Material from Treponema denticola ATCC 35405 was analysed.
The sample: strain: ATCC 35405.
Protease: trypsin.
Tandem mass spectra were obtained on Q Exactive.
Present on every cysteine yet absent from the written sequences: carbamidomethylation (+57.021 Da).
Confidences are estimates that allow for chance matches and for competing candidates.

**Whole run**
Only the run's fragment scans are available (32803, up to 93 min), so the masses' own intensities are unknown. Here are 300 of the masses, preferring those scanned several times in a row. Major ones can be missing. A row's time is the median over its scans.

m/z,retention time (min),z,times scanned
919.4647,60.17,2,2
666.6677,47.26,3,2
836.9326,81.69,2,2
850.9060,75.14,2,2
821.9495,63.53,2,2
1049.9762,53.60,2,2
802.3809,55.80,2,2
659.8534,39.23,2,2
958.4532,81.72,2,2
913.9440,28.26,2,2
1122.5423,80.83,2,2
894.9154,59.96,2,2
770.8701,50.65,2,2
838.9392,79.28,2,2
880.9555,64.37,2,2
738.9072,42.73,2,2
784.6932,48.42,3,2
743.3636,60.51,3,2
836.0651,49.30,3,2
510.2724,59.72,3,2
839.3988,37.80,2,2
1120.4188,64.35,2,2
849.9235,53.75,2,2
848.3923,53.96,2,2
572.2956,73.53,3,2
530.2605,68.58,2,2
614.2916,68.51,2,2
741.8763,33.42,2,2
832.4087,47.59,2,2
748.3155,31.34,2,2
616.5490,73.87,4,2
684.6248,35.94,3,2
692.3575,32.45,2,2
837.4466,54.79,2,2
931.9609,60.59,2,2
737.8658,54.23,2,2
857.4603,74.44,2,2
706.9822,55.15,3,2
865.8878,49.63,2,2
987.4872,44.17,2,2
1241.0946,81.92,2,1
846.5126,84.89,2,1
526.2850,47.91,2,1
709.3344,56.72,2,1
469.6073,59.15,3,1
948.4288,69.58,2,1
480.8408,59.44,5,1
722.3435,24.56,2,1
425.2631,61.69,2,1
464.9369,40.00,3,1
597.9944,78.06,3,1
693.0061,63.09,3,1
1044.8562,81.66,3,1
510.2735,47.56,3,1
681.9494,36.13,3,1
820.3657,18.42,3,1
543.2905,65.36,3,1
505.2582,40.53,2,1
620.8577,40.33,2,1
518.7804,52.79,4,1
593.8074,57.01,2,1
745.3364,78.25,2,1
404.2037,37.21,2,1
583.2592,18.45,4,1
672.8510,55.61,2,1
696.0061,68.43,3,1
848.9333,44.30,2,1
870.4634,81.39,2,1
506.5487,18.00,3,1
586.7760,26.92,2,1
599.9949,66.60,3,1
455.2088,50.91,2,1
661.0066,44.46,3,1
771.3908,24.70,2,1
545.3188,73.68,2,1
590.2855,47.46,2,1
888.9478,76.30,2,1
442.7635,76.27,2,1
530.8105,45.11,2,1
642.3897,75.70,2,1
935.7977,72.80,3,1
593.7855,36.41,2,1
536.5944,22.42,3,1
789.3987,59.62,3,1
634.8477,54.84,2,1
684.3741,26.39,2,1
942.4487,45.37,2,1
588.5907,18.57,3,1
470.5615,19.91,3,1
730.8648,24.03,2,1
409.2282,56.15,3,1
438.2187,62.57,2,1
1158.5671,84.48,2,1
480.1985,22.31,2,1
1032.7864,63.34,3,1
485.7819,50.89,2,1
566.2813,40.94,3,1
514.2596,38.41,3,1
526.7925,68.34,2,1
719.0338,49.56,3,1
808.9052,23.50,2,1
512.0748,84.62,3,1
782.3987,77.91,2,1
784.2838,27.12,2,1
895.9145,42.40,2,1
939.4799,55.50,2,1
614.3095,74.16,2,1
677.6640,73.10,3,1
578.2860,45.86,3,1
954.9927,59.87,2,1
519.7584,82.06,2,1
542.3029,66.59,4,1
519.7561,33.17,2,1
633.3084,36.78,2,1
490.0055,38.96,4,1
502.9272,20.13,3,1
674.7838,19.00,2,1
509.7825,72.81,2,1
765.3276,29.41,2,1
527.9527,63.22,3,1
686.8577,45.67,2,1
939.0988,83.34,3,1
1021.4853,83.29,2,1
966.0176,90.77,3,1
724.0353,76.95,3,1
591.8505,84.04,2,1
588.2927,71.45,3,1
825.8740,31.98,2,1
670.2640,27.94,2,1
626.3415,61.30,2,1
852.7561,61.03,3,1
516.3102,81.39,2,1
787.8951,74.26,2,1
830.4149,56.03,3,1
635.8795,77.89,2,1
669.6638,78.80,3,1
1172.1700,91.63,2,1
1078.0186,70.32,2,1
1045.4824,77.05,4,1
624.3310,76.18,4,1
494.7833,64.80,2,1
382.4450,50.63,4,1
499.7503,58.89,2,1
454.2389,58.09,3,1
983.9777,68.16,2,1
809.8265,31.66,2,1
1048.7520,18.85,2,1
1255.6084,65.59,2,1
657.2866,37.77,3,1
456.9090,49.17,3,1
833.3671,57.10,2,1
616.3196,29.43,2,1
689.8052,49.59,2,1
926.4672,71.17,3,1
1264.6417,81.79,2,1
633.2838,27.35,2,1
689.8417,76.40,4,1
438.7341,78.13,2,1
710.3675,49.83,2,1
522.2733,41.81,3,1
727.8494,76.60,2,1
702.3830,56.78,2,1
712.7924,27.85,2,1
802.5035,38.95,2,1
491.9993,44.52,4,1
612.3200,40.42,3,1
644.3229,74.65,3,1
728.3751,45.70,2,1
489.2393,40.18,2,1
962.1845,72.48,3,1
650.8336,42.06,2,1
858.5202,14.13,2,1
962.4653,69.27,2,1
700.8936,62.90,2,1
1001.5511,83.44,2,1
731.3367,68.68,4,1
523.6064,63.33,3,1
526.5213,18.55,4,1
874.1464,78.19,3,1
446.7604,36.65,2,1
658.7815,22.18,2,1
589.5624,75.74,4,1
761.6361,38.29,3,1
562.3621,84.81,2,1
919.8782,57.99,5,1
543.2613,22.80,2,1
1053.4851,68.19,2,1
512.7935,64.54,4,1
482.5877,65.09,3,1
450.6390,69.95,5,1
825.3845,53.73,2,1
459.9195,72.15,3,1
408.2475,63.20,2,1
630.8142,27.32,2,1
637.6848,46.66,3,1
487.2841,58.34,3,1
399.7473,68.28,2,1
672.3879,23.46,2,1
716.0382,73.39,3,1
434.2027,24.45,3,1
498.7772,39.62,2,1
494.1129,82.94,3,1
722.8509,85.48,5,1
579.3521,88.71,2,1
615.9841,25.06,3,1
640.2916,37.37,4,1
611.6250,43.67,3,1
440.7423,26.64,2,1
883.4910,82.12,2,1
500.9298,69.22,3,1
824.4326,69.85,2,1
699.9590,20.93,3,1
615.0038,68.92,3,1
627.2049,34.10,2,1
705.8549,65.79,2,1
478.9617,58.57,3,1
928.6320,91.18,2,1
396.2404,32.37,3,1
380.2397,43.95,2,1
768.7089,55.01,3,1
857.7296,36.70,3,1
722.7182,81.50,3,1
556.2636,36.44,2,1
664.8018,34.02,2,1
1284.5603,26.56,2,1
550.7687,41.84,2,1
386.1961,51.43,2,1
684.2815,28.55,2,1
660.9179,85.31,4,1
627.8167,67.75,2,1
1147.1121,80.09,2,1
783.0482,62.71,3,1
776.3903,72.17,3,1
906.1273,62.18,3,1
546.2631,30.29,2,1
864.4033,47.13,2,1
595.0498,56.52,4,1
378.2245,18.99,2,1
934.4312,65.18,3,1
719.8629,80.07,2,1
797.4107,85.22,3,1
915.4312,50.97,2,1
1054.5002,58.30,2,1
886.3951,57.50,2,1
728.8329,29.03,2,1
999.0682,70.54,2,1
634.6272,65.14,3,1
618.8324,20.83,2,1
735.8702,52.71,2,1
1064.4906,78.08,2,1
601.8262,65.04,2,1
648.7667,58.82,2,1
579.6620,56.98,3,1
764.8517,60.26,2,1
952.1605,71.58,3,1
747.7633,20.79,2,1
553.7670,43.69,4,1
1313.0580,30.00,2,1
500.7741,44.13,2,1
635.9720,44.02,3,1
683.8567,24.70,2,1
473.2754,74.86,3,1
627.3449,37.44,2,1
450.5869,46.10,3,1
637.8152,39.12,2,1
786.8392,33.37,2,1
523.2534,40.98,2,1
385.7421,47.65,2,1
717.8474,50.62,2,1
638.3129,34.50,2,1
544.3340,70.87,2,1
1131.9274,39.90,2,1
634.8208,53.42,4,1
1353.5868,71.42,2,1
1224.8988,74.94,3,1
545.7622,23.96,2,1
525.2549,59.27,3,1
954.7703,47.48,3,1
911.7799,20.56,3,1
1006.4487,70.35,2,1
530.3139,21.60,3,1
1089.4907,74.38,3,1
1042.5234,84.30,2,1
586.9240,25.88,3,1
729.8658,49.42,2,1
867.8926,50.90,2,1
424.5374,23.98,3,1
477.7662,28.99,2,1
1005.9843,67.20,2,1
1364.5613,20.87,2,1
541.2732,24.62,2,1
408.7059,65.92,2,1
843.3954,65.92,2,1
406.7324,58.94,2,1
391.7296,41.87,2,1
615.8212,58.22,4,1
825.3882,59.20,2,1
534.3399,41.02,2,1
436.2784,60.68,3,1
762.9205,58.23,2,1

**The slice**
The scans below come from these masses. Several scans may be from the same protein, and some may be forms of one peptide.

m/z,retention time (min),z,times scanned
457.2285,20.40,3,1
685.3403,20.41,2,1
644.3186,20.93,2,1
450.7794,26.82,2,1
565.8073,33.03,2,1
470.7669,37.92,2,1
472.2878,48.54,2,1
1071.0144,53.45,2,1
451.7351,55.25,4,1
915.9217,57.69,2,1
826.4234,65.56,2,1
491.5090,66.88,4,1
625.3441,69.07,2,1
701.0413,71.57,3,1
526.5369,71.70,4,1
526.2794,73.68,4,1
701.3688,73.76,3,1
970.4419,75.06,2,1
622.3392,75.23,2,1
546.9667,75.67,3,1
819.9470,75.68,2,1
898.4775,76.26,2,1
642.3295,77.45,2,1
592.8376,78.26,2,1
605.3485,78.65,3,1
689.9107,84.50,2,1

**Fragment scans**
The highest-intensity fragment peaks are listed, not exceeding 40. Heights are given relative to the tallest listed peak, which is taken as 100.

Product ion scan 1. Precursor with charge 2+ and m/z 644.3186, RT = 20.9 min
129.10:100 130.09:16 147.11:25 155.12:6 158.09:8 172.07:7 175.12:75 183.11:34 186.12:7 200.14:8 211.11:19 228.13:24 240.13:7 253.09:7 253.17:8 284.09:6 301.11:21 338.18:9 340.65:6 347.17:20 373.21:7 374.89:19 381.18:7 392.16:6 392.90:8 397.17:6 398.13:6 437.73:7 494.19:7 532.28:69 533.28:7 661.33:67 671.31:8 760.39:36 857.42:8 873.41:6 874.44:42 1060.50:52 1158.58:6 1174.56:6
Matched peaks:
| m/z | ion |
|---|---|
| 175.12 | y1 |
| 347.17 | y3 |
| 532.28 | y5 |
| 661.33 | y6 |
| 760.39 | y7 |
| 874.44 | y8 |
| 437.73 | y8++ |
| 1060.50 | y10 |
| 228.13 | b2 |
| 158.09 | y1-NH3 |
| 857.42 | y8-NH3 |
| 211.11 | b2-NH3 |
| 397.17 | b4-NH3 |
| 200.14 | a2 |
| 172.07 | internal NG |
| 186.12 | internal GK |
| 301.11 | internal NGE |
Best match: LNGENVEGKGDR 99%
Protein: DUF4097 domain-containing protein (TDE_1859, Q73LK3)

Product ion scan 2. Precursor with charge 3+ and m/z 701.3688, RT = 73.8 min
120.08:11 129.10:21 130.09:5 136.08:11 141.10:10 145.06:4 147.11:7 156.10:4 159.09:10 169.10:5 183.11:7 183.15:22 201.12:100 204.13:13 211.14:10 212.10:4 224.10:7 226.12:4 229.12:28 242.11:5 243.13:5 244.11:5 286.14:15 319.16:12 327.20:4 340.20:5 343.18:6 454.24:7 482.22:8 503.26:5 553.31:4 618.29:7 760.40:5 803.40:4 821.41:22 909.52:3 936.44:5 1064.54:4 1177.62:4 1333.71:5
Matched peaks:
| m/z | ion |
|---|---|
| 147.11 | y1 |
| 204.13 | y2 |
| 319.16 | y3 |
| 482.22 | y4 |
| 821.41 | y7 |
| 936.44 | y8 |
| 1064.54 | y9 |
| 1177.62 | y10 |
| 1333.71 | y12 |
| 760.40 | y13++ |
| 229.12 | b2 |
| 286.14 | b3 |
| 129.10 | y1-H2O |
| 130.09 | y1-NH3 |
| 201.12 | a2 |
| 145.06 | internal GS |
| 183.15 | internal PI-CO |
| 211.14 | internal PI |
| 212.10 | internal PN |
| 224.10 | internal GSP-H2O |
| 242.11 | internal GSP |
| 244.11 | internal WG |
| 340.20 | internal PNK |
| 343.18 | internal WGV |
| 454.24 | internal PIWG |
| 503.26 | internal PNKY |
| 553.31 | internal PIWGV |
| 618.29 | internal PNKYN(+0.98) |
| 136.08 | Y immonium |
| 159.09 | W immonium |
Best match: DLGSPIWGVLKDPNKYN(+0.98)GK 99%
Protein: Uncharacterized protein (TDE_1480, Q73MM8)

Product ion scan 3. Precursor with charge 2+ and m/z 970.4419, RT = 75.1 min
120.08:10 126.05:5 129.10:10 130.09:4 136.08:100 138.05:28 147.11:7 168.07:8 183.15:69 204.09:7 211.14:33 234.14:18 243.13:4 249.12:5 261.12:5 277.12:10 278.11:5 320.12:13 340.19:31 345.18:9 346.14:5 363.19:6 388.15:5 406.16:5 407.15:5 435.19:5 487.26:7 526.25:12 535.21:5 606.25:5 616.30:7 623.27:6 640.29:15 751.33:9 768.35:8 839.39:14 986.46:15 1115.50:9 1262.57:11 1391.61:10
Matched peaks:
| m/z | ion |
|---|---|
| 147.11 | y1 |
| 234.14 | y2 |
| 363.19 | y3 |
| 526.25 | y4 |
| 640.29 | y5 |
| 768.35 | y6 |
| 839.39 | y7 |
| 986.46 | y8 |
| 1115.50 | y9 |
| 1262.57 | y10 |
| 1391.61 | y11 |
| 435.19 | b4 |
| 129.10 | y1-H2O |
| 130.09 | y1-NH3 |
| 345.18 | y3-H2O |
| 623.27 | y5-NH3 |
| 751.33 | y6-NH3 |
| 320.12 | b3-H2O |
| 183.15 | internal PI-CO |
| 211.14 | internal PI |
| 243.13 | internal IE |
| 249.12 | internal EF-CO |
| 261.12 | internal YP |
| 277.12 | internal EF |
| 278.11 | internal NY |
| 340.19 | internal PIE |
| 388.15 | internal EFE-H2O |
| 406.16 | internal EFE |
| 487.26 | internal PIEF |
| 535.21 | internal QNYE |
| 616.30 | internal PIEFE |
| 120.08 | F immonium |
| 136.08 | Y immonium |
Best match: SSYPIEFEFAQNYESK isolated at M+1 99%
Protein: Lipoprotein (TDE_2414, Q73JK4)

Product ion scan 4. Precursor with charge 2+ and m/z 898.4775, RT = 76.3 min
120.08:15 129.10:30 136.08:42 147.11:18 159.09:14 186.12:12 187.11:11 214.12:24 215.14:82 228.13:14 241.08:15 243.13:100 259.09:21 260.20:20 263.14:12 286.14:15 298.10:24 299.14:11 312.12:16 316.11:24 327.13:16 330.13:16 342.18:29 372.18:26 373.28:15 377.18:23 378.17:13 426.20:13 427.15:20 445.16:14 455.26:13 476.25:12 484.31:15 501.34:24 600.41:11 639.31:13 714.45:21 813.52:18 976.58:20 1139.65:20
Matched peaks:
| m/z | ion |
|---|---|
| 147.11 | y1 |
| 260.20 | y2 |
| 373.28 | y3 |
| 501.34 | y4 |
| 600.41 | y5 |
| 714.45 | y6 |
| 813.52 | y7 |
| 976.58 | y8 |
| 1139.65 | y9 |
| 243.13 | b2 |
| 372.18 | b3 |
| 129.10 | y1-H2O |
| 484.31 | y4-NH3 |
| 215.14 | a2 |
| 186.12 | internal VN-CO |
| 214.12 | internal VN |
| 228.13 | internal VQ |
| 241.08 | internal EE-H2O |
| 259.09 | internal EE |
| 263.14 | internal VY |
| 286.14 | internal ADV |
| 298.10 | internal EAD-H2O |
| 299.14 | internal YY-CO |
| 312.12 | internal EEA-H2O |
| 316.11 | internal EAD |
| 327.13 | internal YY |
| 330.13 | internal EEA |
| 342.18 | internal NVQ |
| 377.18 | internal YVN |
| 378.17 | internal DVY |
| 426.20 | internal VYY |
| 445.16 | internal EEAD |
| 455.26 | internal NVQI |
| 476.25 | internal YVNV |
| 136.08 | Y immonium |
Best match: IEEADVYYVNVQILK 99%
Protein: Uncharacterized protein (TDE_1480, Q73MM8)

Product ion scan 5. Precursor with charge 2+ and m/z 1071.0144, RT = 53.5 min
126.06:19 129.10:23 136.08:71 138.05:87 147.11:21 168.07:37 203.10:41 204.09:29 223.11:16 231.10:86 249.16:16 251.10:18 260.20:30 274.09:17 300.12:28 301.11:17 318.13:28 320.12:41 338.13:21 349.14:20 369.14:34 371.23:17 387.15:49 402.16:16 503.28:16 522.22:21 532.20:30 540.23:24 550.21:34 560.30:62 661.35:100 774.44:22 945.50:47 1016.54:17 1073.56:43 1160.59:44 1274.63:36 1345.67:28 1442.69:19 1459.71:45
Matched peaks:
| m/z | ion |
|---|---|
| 147.11 | y1 |
| 260.20 | y2 |
| 503.28 | y4 |
| 560.30 | y5 |
| 661.35 | y6 |
| 774.44 | y7 |
| 945.50 | y9 |
| 1016.54 | y10 |
| 1073.56 | y11 |
| 1160.59 | y12 |
| 1274.63 | y13 |
| 1345.67 | y14 |
| 1459.71 | y15 |
| 231.10 | b2 |
| 318.13 | b3 |
| 129.10 | y1-H2O |
| 371.23 | y3-H2O |
| 1442.69 | y15-NH3 |
| 300.12 | b3-H2O |
| 387.15 | b4-H2O |
| 550.21 | b5-H2O |
| 203.10 | a2 |
| 223.11 | internal SY-CO |
| 251.10 | internal SY |
| 301.11 | internal GNE |
| 320.12 | internal SSY-H2O |
| 338.13 | internal SSY |
| 402.16 | internal TGNE |
| 136.08 | Y immonium |
Best match: TESSYINANSGAGNITGNELK isolated at M+1 99%
Protein: DUF4097 domain-containing protein (TDE_1859, Q73LK3)

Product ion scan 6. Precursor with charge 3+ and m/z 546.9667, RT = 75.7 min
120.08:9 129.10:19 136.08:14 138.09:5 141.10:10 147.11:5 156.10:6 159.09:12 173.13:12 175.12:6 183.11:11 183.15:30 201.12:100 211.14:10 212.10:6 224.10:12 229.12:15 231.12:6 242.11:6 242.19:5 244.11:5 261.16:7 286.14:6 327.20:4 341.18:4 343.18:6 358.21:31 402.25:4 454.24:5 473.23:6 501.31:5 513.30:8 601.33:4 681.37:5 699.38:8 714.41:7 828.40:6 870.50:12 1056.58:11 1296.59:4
Against scan 2, the neutral mass is about 463.21 Da lighter. Shared peaks include scan 2's b2, b3 and y1. Moved by the same mass: that scan's y7 to 358.21 (y3 here), y8 to 473.23 (y4 here), y9 to 601.33 (y5 here), y10 to 714.41 (y6 here), y12 to 870.50 (y8 here).
Matched peaks:
| m/z | ion |
|---|---|
| 147.11 | y1 |
| 261.16 | y2 |
| 358.21 | y3 |
| 473.23 | y4 |
| 601.33 | y5 |
| 714.41 | y6 |
| 870.50 | y8 |
| 1056.58 | y9 |
| 229.12 | b2 |
| 286.14 | b3 |
| 129.10 | y1-H2O |
| 341.18 | y3-NH3 |
| 201.12 | a2 |
| 183.15 | internal PI-CO |
| 211.14 | internal PI |
| 212.10 | internal PN |
| 224.10 | internal GSP-H2O |
| 242.11 | internal GSP |
| 242.19 | internal LK |
| 244.11 | internal WG |
| 343.18 | internal WGV |
| 454.24 | internal PIWG |
| 159.09 | W immonium |
Best match: DLGSPIWGVLKDPNK 99%
Protein: Uncharacterized protein (TDE_1480, Q73MM8)

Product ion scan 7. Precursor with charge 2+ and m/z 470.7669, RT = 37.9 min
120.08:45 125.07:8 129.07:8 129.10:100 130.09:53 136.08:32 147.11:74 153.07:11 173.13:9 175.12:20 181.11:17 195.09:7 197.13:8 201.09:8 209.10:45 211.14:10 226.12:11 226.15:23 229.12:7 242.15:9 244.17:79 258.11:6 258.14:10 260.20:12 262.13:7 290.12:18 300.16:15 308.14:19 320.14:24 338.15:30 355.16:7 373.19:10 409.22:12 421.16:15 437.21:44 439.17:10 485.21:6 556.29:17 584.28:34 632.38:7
Matched peaks:
| m/z | ion |
|---|---|
| 147.11 | y1 |
| 244.17 | y2 |
| 209.10 | b2 |
| 338.15 | b3 |
| 437.21 | b4 |
| 584.28 | b5 |
| 129.10 | y1-H2O |
| 130.09 | y1-NH3 |
| 226.15 | y2-H2O |
| 320.14 | b3-H2O |
| 181.11 | a2 |
| 409.22 | a4 |
| 556.29 | a5 |
| 201.09 | internal AE |
| 211.14 | internal IP |
| 229.12 | internal EV |
| 300.16 | internal AEV |
| 120.08 | F immonium |
Best match: HAEVFIPK 99%
Protein: Uncharacterized protein (TDE_1480, Q73MM8)

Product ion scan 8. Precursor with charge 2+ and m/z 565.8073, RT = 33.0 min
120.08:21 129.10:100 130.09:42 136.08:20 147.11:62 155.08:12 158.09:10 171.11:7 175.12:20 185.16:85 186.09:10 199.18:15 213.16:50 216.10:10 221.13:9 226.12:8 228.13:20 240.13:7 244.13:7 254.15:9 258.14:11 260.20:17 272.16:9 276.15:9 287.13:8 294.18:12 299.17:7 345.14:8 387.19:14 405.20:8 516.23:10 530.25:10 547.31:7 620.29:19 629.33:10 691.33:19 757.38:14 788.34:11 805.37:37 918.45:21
Matched peaks:
| m/z | ion |
|---|---|
| 147.11 | y1 |
| 276.15 | y2 |
| 405.20 | y3 |
| 620.29 | y5 |
| 691.33 | y6 |
| 805.37 | y7 |
| 918.45 | y8 |
| 213.16 | b2 |
| 129.10 | y1-H2O |
| 130.09 | y1-NH3 |
| 258.14 | y2-H2O |
| 387.19 | y3-H2O |
| 516.23 | y4-NH3 |
| 788.34 | y7-NH3 |
| 185.16 | a2 |
| 158.09 | internal NA-CO |
| 186.09 | internal NA |
| 216.10 | internal SQ |
| 228.13 | internal IN |
| 287.13 | internal ASQ |
| 299.17 | internal INA |
| 345.14 | internal SQE |
Best match: VLINASQEEK 99%
Protein: DUF4097 domain-containing protein (TDE_1859, Q73LK3)

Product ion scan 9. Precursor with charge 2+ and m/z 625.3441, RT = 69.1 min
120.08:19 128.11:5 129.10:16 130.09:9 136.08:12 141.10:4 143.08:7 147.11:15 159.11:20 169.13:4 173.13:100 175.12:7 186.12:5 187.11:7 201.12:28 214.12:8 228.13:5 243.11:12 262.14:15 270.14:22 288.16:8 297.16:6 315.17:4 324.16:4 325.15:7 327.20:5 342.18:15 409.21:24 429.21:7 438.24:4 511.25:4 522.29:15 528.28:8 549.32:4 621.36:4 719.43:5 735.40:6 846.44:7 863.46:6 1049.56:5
Matched peaks:
| m/z | ion |
|---|---|
| 147.11 | y1 |
| 262.14 | y2 |
| 409.21 | y3 |
| 522.29 | y4 |
| 621.36 | y5 |
| 735.40 | y6 |
| 863.46 | y7 |
| 1049.56 | y9 |
| 201.12 | b2 |
| 288.16 | b3 |
| 129.10 | y1-H2O |
| 130.09 | y1-NH3 |
| 846.44 | y7-NH3 |
| 270.14 | b3-H2O |
| 173.13 | a2 |
| 159.11 | internal SV-CO |
| 186.12 | internal NV-CO |
| 187.11 | internal SV |
| 214.12 | internal NV |
| 228.13 | internal VQ |
| 243.11 | internal QN |
| 297.16 | internal SVQ-H2O |
| 315.17 | internal SVQ |
| 327.20 | internal NVI |
| 342.18 | internal VQN |
| 429.21 | internal SVQN |
| 120.08 | F immonium |
Best match: SLSVQNVIFDK 99%
Protein: Lipoprotein (TDE_2414, Q73JK4)

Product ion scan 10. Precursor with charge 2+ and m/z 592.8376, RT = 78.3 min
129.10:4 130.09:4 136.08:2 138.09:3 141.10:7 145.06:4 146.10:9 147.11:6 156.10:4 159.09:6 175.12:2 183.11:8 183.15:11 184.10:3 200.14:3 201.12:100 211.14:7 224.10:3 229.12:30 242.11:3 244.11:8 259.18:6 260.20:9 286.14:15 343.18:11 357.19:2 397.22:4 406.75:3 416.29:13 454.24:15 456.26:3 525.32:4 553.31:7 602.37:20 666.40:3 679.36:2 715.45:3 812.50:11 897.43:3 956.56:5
Compared with scan 6, this peptide measures about 454.22 Da lighter. Shared peaks include scan 6's b2, b3 and y1. Moved by the same mass: scan 6's y6 to 260.20 (y2 here), y8 to 416.29 (y4 here), y9 to 602.37 (y5 here).
Matched peaks:
| m/z | ion |
|---|---|
| 147.11 | y1 |
| 260.20 | y2 |
| 416.29 | y4 |
| 602.37 | y5 |
| 715.45 | y6 |
| 812.50 | y7 |
| 406.75 | y7++ |
| 956.56 | y9 |
| 229.12 | b2 |
| 286.14 | b3 |
| 129.10 | y1-H2O |
| 130.09 | y1-NH3 |
| 201.12 | a2 |
| 145.06 | internal GS |
| 183.15 | internal PI-CO |
| 211.14 | internal PI |
| 224.10 | internal GSP-H2O |
| 242.11 | internal GSP |
| 244.11 | internal WG |
| 343.18 | internal WGV |
| 357.19 | internal IWG |
| 397.22 | internal PIW |
| 454.24 | internal PIWG |
| 456.26 | internal IWGV |
| 553.31 | internal PIWGV |
| 666.40 | internal PIWGVL |
| 159.09 | W immonium |
Best match: DLGSPIWGVLK 99%
Protein: Uncharacterized protein (TDE_1480, Q73MM8)

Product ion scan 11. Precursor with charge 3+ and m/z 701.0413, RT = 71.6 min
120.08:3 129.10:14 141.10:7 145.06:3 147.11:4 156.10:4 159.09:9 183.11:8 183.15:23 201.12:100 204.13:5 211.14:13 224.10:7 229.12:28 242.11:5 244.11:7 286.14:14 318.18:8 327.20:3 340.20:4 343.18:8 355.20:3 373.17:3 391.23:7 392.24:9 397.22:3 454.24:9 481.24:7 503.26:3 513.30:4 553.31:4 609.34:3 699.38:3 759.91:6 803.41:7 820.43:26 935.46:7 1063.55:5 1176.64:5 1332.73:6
Against scan 2, the neutral mass is about 0.98 Da lighter. Recurring here: that scan's b2, b3, y1 and y2. Shifted by that mass: scan 2's y3 to 318.18, y4 to 481.24, y7 to 820.43, y8 to 935.46, y9 to 1063.55.
Matched peaks:
| m/z | ion |
|---|---|
| 147.11 | y1 |
| 204.13 | y2 |
| 318.18 | y3 |
| 481.24 | y4 |
| 609.34 | y5 |
| 820.43 | y7 |
| 935.46 | y8 |
| 1063.55 | y9 |
| 1176.64 | y10 |
| 1332.73 | y12 |
| 759.91 | y13++ |
| 229.12 | b2 |
| 286.14 | b3 |
| 373.17 | b4 |
| 129.10 | y1-H2O |
| 803.41 | y7-NH3 |
| 201.12 | a2 |
| 145.06 | internal GS |
| 183.15 | internal PI-CO |
| 211.14 | internal PI |
| 224.10 | internal GSP-H2O |
| 242.11 | internal GSP |
| 244.11 | internal WG |
| 340.20 | internal PNK |
| 343.18 | internal WGV |
| 355.20 | internal LGSP |
| 397.22 | internal PIW |
| 454.24 | internal PIWG |
| 503.26 | internal PNKY |
| 553.31 | internal PIWGV |
| 159.09 | W immonium |
Best match: DLGSPIWGVLKDPNKYNGK 99%
Protein: Uncharacterized protein (TDE_1480, Q73MM8)

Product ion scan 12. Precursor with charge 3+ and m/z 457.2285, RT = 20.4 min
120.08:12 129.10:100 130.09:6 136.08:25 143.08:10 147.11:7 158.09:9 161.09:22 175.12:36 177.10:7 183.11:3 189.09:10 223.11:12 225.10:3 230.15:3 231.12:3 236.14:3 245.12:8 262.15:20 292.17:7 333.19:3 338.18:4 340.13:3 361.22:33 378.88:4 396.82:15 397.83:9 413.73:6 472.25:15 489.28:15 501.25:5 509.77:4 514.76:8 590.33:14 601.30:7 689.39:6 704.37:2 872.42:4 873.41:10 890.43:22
Matched peaks:
| m/z | ion |
|---|---|
| 175.12 | y1 |
| 262.15 | y2 |
| 361.22 | y3 |
| 489.28 | y4 |
| 590.33 | y5 |
| 704.37 | y6 |
| 890.43 | y8 |
| 509.77 | y9++ |
| 189.09 | b2 |
| 158.09 | y1-NH3 |
| 245.12 | y2-NH3 |
| 472.25 | y4-NH3 |
| 236.14 | y4-H2O++ |
| 872.42 | y8-H2O |
| 873.41 | y8-NH3 |
| 501.25 | y9-NH3++ |
| 161.09 | a2 |
| 292.17 | internal YK |
| 136.08 | Y immonium |
Best match: TSYKGENTQVSR 99%
Protein: DUF4097 domain-containing protein (TDE_1859, Q73LK3)

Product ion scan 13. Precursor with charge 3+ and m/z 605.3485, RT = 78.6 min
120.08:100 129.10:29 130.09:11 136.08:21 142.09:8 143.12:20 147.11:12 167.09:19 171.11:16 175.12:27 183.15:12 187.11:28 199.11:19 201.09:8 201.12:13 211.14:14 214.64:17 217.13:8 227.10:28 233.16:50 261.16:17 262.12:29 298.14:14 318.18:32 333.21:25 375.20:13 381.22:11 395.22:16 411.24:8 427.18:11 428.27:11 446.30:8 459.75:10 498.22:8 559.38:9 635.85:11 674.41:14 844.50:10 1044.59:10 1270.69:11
Matched peaks: none made
Best match: not identified

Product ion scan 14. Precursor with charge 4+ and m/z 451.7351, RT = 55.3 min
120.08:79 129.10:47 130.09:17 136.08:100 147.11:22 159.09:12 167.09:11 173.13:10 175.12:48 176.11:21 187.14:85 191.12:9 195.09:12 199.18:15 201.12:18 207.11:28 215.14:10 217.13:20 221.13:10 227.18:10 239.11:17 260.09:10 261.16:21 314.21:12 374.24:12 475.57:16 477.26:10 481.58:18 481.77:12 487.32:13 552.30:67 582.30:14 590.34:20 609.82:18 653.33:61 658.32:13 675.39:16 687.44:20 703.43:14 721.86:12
Matched peaks:
| m/z | ion |
|---|---|
| 175.12 | y1 |
| 552.30 | y8++ |
| 609.82 | y9++ |
| 653.33 | y10++ |
| 721.86 | y11++ |
| 481.58 | y11+++ |
| 261.16 | b2 |
| 477.26 | y3-NH3 |
| 590.34 | y4-NH3 |
| 703.43 | y5-NH3 |
| 199.18 | internal II-CO |
| 227.18 | internal II |
| 239.11 | internal TH |
| 260.09 | internal SDG |
| 120.08 | F immonium |
| 136.08 | Y immonium |
Best match: IFTHSDGYYIIYRR 90%
Protein: Uncharacterized protein (TDE_1480, Q73MM8)

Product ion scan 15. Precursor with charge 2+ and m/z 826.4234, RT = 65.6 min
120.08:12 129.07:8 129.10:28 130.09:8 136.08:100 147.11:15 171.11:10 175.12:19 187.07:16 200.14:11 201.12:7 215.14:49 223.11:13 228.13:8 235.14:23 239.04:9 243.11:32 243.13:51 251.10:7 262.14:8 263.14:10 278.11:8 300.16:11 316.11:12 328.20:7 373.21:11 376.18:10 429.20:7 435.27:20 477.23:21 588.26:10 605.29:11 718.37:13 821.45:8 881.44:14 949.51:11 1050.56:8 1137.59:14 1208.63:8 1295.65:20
Matched peaks:
| m/z | ion |
|---|---|
| 175.12 | y1 |
| 435.27 | y3 |
| 821.45 | y7 |
| 949.51 | y9 |
| 1050.56 | y10 |
| 1137.59 | y11 |
| 1208.63 | y12 |
| 1295.65 | y13 |
| 129.07 | b2 |
| 243.11 | b3 |
| 120.08 | F immonium |
Best match: AGNISASTGAGTIDFIR isolated at M+1 90%
Protein: DUF4097 domain-containing protein (TDE_1859, Q73LK3)
Likely interfering peptide: LELGEEVYLQTNDK (2+, m/z 825.91): y1 147.11, b2 243.13, y2 262.14, y3 376.18, y4 477.23, y5 605.29, y6 718.37, y7 881.44

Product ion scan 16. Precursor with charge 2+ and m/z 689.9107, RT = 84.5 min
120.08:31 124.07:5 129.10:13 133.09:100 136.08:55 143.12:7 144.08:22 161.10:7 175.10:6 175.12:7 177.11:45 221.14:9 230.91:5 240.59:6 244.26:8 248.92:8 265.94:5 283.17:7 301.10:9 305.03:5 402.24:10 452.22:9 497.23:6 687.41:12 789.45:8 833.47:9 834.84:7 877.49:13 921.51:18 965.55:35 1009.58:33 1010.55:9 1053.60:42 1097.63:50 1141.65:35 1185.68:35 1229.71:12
Matched peaks: none made
Best match: unassigned

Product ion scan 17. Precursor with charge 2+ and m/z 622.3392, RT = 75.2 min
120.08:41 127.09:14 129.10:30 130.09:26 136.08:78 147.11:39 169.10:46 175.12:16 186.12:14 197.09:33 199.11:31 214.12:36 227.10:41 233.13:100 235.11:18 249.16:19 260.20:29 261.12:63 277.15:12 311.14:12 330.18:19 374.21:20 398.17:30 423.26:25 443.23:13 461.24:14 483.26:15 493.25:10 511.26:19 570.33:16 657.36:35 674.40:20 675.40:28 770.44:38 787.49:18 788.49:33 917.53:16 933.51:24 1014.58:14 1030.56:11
Matched peaks:
| m/z | ion |
|---|---|
| 147.11 | y1 |
| 260.20 | y2 |
| 423.26 | y3 |
| 570.33 | y4 |
| 657.36 | y5 |
| 770.44 | y6 |
| 933.51 | y7 |
| 1030.56 | y8 |
| 214.12 | b2 |
| 129.10 | y1-H2O |
| 130.09 | y1-NH3 |
| 197.09 | b2-NH3 |
| 186.12 | a2 |
| 374.21 | internal PYL |
| 398.17 | internal SFY |
| 461.24 | internal PYLS |
| 511.26 | internal YLSF |
| 120.08 | F immonium |
| 136.08 | Y immonium |
Best match: VNPYLSFYLK 99%
Protein: Uncharacterized protein (TDE_1480, Q73MM8)

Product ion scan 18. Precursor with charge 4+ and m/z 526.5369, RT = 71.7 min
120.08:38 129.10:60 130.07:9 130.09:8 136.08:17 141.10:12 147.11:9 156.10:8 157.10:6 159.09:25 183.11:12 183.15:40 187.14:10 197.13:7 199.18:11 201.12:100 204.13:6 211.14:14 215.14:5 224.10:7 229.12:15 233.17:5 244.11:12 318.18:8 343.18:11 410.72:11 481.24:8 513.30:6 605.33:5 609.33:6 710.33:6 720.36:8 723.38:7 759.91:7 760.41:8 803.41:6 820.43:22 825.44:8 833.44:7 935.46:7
Matched peaks:
| m/z | ion |
|---|---|
| 147.11 | y1 |
| 204.13 | y2 |
| 318.18 | y3 |
| 481.24 | y4 |
| 609.33 | y5 |
| 723.38 | y6 |
| 820.43 | y7 |
| 410.72 | y7++ |
| 935.46 | y8 |
| 759.91 | y13++ |
| 229.12 | b2 |
| 129.10 | y1-H2O |
| 130.09 | y1-NH3 |
| 201.12 | a2 |
| 157.10 | internal GV |
| 183.15 | internal PI-CO |
| 211.14 | internal PI |
| 244.11 | internal WG |
| 343.18 | internal WGV |
| 136.08 | Y immonium |
| 159.09 | W immonium |
| 760.41 | y13++ isotope |
Best match: DLGSPIWGVLKDPNKYNGK isolated at M+2 90%
Protein: Uncharacterized protein (TDE_1480, Q73MM8)

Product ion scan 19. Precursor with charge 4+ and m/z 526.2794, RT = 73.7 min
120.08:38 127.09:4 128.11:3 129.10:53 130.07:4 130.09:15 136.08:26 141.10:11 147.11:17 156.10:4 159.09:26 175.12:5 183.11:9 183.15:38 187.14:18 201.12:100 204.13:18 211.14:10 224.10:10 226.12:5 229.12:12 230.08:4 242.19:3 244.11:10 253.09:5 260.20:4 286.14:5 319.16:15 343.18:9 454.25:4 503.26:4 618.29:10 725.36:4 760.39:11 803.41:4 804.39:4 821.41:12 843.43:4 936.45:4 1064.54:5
The same neutral mass as scan 2, in a different charge state and at about the same time. Shared peaks include scan 2's b3, y1, y2, y3, y7, y8, y9 and y13++.
Matched peaks:
| m/z | ion |
|---|---|
| 147.11 | y1 |
| 204.13 | y2 |
| 319.16 | y3 |
| 821.41 | y7 |
| 936.45 | y8 |
| 1064.54 | y9 |
| 760.39 | y13++ |
| 229.12 | b2 |
| 286.14 | b3 |
| 129.10 | y1-H2O |
| 130.09 | y1-NH3 |
| 804.39 | y7-NH3 |
| 201.12 | a2 |
| 183.15 | internal PI-CO |
| 211.14 | internal PI |
| 242.19 | internal LK |
| 244.11 | internal WG |
| 343.18 | internal WGV |
| 454.25 | internal PIWG |
| 503.26 | internal PNKY |
| 618.29 | internal PNKYN(+0.98) |
| 136.08 | Y immonium |
| 159.09 | W immonium |
Best match: DLGSPIWGVLKDPNKYN(+0.98)GK 98%
Protein: Uncharacterized protein (TDE_1480, Q73MM8)

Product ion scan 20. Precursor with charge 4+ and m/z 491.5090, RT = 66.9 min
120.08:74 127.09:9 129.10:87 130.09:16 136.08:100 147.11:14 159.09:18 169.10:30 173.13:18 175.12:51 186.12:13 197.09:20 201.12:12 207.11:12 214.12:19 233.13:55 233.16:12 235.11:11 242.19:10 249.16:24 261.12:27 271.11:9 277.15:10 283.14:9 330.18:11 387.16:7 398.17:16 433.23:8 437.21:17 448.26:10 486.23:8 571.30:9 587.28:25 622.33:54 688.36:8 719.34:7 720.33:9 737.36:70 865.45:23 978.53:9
Matched peaks:
| m/z | ion |
|---|---|
| 175.12 | y1 |
| 437.21 | y3 |
| 622.33 | y5 |
| 737.36 | y6 |
| 865.45 | y7 |
| 433.23 | y7++ |
| 978.53 | y8 |
| 571.30 | y9++ |
| 688.36 | y11++ |
| 214.12 | b2 |
| 719.34 | y6-H2O |
| 720.33 | y6-NH3 |
| 197.09 | b2-NH3 |
| 186.12 | a2 |
| 173.13 | internal LS-CO |
| 201.12 | internal LS |
| 233.13 | internal PY-CO |
| 235.11 | internal SF |
| 242.19 | internal LK |
| 249.16 | internal YL-CO |
| 261.12 | internal PY |
| 277.15 | internal YL |
| 398.17 | internal SFY |
| 120.08 | F immonium |
| 136.08 | Y immonium |
Best match: VNPYLSFYLKDGKFDR isolated at M+1 99%
Protein: Uncharacterized protein (TDE_1480, Q73MM8)

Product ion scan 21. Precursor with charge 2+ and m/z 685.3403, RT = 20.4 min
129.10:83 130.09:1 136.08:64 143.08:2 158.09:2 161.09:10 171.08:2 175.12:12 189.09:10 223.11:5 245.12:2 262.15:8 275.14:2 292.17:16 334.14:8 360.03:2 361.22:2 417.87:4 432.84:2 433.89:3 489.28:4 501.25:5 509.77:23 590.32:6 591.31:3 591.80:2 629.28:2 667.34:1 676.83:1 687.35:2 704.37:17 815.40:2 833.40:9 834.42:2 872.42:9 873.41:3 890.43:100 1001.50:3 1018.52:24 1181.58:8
Same neutral mass as scan 12, at another charge and at about the same time. Recurring here: scan 12's y1, y2, y3, y4, y5, y6, y8 and y9++.
Matched peaks:
| m/z | ion |
|---|---|
| 175.12 | y1 |
| 262.15 | y2 |
| 361.22 | y3 |
| 489.28 | y4 |
| 590.32 | y5 |
| 704.37 | y6 |
| 833.40 | y7 |
| 890.43 | y8 |
| 1018.52 | y9 |
| 509.77 | y9++ |
| 1181.58 | y10 |
| 591.31 | y10++ |
| 189.09 | b2 |
| 158.09 | y1-NH3 |
| 245.12 | y2-NH3 |
| 687.35 | y6-NH3 |
| 815.40 | y7-H2O |
| 872.42 | y8-H2O |
| 873.41 | y8-NH3 |
| 1001.50 | y9-NH3 |
| 501.25 | y9-NH3++ |
| 171.08 | b2-H2O |
| 334.14 | b3-H2O |
| 161.09 | a2 |
| 676.83 | prec-NH3++ |
| 292.17 | internal YK |
| 136.08 | Y immonium |
Best match: TSYKGENTQVSR 99%
Protein: DUF4097 domain-containing protein (TDE_1859, Q73LK3)

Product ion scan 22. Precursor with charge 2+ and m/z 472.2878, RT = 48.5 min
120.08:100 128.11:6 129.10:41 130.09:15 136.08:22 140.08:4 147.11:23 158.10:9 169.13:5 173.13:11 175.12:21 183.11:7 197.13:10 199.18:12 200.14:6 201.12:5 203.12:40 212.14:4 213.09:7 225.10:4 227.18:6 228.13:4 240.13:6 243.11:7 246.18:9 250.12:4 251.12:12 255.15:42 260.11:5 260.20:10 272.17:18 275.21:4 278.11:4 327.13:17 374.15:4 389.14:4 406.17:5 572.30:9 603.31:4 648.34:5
Matched peaks:
| m/z | ion |
|---|---|
| 147.11 | y1 |
| 603.31 | y5 |
| 227.18 | b2 |
| 129.10 | y1-H2O |
| 130.09 | y1-NH3 |
| 199.18 | a2 |
Best match: ILILNNDK isolated at M+1 55%
Protein: Lipoprotein (TDE_2414, Q73JK4), if the peptide is right

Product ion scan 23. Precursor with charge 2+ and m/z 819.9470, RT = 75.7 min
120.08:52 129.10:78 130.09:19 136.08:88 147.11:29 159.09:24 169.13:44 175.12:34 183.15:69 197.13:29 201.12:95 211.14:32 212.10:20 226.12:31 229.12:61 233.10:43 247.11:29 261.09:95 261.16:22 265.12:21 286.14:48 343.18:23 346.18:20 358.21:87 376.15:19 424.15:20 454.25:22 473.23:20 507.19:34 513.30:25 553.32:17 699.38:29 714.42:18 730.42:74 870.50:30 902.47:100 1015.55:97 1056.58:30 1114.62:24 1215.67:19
Same neutral mass as scan 6, in a different charge state and at about the same time. Recurring here: scan 6's b3, y1, y2, y3, y4, y6, y8 and y9.
Matched peaks:
| m/z | ion |
|---|---|
| 147.11 | y1 |
| 261.16 | y2 |
| 358.21 | y3 |
| 473.23 | y4 |
| 714.42 | y6 |
| 870.50 | y8 |
| 1056.58 | y9 |
| 229.12 | b2 |
| 286.14 | b3 |
| 129.10 | y1-H2O |
| 130.09 | y1-NH3 |
| 201.12 | a2 |
| 343.18 | internal WGV |
| 454.25 | internal PIWG |
| 159.09 | W immonium |
Best match: DLGSPIWGVLKDPNK 99%
Protein: Uncharacterized protein (TDE_1480, Q73MM8)

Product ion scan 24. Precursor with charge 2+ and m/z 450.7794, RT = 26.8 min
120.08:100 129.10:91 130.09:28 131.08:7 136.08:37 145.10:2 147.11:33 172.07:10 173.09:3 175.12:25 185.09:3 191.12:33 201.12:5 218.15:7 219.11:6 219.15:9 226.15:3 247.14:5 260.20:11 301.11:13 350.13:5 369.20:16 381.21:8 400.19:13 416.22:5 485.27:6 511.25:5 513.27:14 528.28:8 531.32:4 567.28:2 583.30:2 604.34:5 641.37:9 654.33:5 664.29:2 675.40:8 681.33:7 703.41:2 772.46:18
Matched peaks:
| m/z | ion |
|---|---|
| 147.11 | y1 |
| 260.20 | y2 |
| 675.40 | y6 |
| 772.46 | y7 |
| 226.15 | b2 |
| 528.28 | b5 |
| 641.37 | b6 |
| 129.10 | y1-H2O |
| 130.09 | y1-NH3 |
| 511.25 | b5-NH3 |
| 400.19 | internal PSTN |
| 416.22 | internal STNI |
| 513.27 | internal PSTNI |
Best match: KPSTNILK 80%
Protein: Lipoprotein (TDE_2414, Q73JK4), if the peptide is right

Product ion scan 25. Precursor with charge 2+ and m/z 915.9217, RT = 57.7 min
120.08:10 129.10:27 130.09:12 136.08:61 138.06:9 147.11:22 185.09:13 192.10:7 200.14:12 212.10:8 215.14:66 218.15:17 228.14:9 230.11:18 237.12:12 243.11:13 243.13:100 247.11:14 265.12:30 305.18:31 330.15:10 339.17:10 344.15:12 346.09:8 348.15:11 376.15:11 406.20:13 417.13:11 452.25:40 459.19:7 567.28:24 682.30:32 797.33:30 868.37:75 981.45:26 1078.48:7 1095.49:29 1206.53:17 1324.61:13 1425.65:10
Matched peaks:
| m/z | ion |
|---|---|
| 147.11 | y1 |
| 218.15 | y2 |
| 305.18 | y3 |
| 452.25 | y4 |
| 567.28 | y5 |
| 682.30 | y6 |
| 797.33 | y7 |
| 868.37 | y8 |
| 981.45 | y9 |
| 1095.49 | y10 |
| 1324.61 | y12 |
| 1425.65 | y13 |
| 243.13 | b2 |
| 406.20 | b3 |
| 129.10 | y1-H2O |
| 130.09 | y1-NH3 |
| 200.14 | y2-H2O |
| 1206.53 | y11-NH3 |
| 215.14 | a2 |
| 212.10 | internal TQ-H2O |
| 228.14 | internal NI |
| 230.11 | internal TQ |
| 237.12 | internal YT-CO |
| 243.11 | internal QN |
| 247.11 | internal YT-H2O |
| 265.12 | internal YT |
| 344.15 | internal TQN |
| 346.09 | internal DDD |
| 417.13 | internal ADDD |
| 120.08 | F immonium |
| 136.08 | Y immonium |
Best match: IEYTTQNIADDDFSAK 99%
Protein: DUF4097 domain-containing protein (TDE_1859, Q73LK3)

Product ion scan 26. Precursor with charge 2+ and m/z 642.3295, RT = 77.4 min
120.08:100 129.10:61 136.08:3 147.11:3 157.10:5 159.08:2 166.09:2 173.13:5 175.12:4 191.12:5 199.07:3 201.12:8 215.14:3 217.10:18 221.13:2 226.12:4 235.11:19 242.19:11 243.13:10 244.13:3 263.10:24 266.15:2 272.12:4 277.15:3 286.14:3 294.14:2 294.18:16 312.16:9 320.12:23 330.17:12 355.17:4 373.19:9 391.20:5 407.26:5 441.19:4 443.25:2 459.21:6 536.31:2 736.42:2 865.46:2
Matched peaks:
| m/z | ion |
|---|---|
| 166.09 | y1 |
| 294.18 | y2 |
| 407.26 | y3 |
| 536.31 | y4 |
| 736.42 | y6 |
| 865.46 | y7 |
| 263.10 | b2 |
| 320.12 | b3 |
| 277.15 | y2-NH3 |
| 235.11 | a2 |
| 129.10 | internal GV-CO |
| 157.10 | internal GV |
| 173.13 | internal SL-CO |
| 201.12 | internal SL |
| 215.14 | internal LE-CO |
| 242.19 | internal LK |
| 243.13 | internal LE |
| 272.12 | internal DGV |
| 286.14 | internal GVE |
| 312.16 | internal ESL-H2O |
| 330.17 | internal ESL |
| 443.25 | internal SLEL |
| 459.21 | internal ESLE |
| 120.08 | F immonium |
Best match: FDGVESLELKF 99%
Protein: Uncharacterized protein (TDE_1480, Q73MM8)

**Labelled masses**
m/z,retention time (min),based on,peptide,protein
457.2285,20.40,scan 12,TSYKGENTQVSR,DUF4097 domain-containing protein (Q73LK3)
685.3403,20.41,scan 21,TSYKGENTQVSR,DUF4097 domain-containing protein (Q73LK3)
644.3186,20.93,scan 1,LNGENVEGKGDR,DUF4097 domain-containing protein (Q73LK3)
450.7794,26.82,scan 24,KPSTNILK (uncertain),"Lipoprotein (Q73JK4), if the peptide is right"
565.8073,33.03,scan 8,VLINASQEEK,DUF4097 domain-containing protein (Q73LK3)
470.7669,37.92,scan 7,HAEVFIPK,Uncharacterized protein (Q73MM8)
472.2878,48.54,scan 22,ILILNNDK isolated at M+1 (uncertain),"Lipoprotein (Q73JK4), if the peptide is right"
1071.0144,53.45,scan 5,TESSYINANSGAGNITGNELK isolated at M+1,DUF4097 domain-containing protein (Q73LK3)
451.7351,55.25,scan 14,IFTHSDGYYIIYRR,Uncharacterized protein (Q73MM8)
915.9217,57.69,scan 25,IEYTTQNIADDDFSAK,DUF4097 domain-containing protein (Q73LK3)
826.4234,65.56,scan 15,AGNISASTGAGTIDFIR isolated at M+1,DUF4097 domain-containing protein (Q73LK3)
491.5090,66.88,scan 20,VNPYLSFYLKDGKFDR isolated at M+1,Uncharacterized protein (Q73MM8)
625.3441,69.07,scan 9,SLSVQNVIFDK,Lipoprotein (Q73JK4)
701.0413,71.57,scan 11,DLGSPIWGVLKDPNKYNGK,Uncharacterized protein (Q73MM8)
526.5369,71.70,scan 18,DLGSPIWGVLKDPNKYNGK isolated at M+2,Uncharacterized protein (Q73MM8)
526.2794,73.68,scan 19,DLGSPIWGVLKDPNKYN(+0.98)GK,Uncharacterized protein (Q73MM8)
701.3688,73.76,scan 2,DLGSPIWGVLKDPNKYN(+0.98)GK,Uncharacterized protein (Q73MM8)
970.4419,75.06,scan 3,SSYPIEFEFAQNYESK isolated at M+1,Lipoprotein (Q73JK4)
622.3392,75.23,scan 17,VNPYLSFYLK,Uncharacterized protein (Q73MM8)
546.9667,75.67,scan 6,DLGSPIWGVLKDPNK,Uncharacterized protein (Q73MM8)
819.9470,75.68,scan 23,DLGSPIWGVLKDPNK,Uncharacterized protein (Q73MM8)
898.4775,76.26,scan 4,IEEADVYYVNVQILK,Uncharacterized protein (Q73MM8)
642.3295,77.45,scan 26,FDGVESLELKF,Uncharacterized protein (Q73MM8)
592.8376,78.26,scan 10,DLGSPIWGVLK,Uncharacterized protein (Q73MM8)
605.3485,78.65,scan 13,unknown,-
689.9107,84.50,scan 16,unknown,-

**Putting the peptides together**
- Scans 1, 5, 8, 12, 15, 21 and 25: 6 peptides of DUF4097 domain-containing protein (TDE_1859, Q73LK3). These scans cover residues 62-73, 93-118, 245-282 and 357-368 of its 397 residues.
- Scans 2, 4, 6, 7, 10, 11, 14, 17, 18, 19, 20, 23 and 26: 9 peptides of Uncharacterized protein (TDE_1480, Q73MM8). These scans cover residues 28-56, 61-68, 87-102 and 110-139 of its 139 residues.
- Scans 3 and 9: 2 peptides of Lipoprotein (TDE_2414, Q73JK4). These scans cover residues 31-46 and 140-150 of its 199 residues. Scans 22 and 24 may belong here too.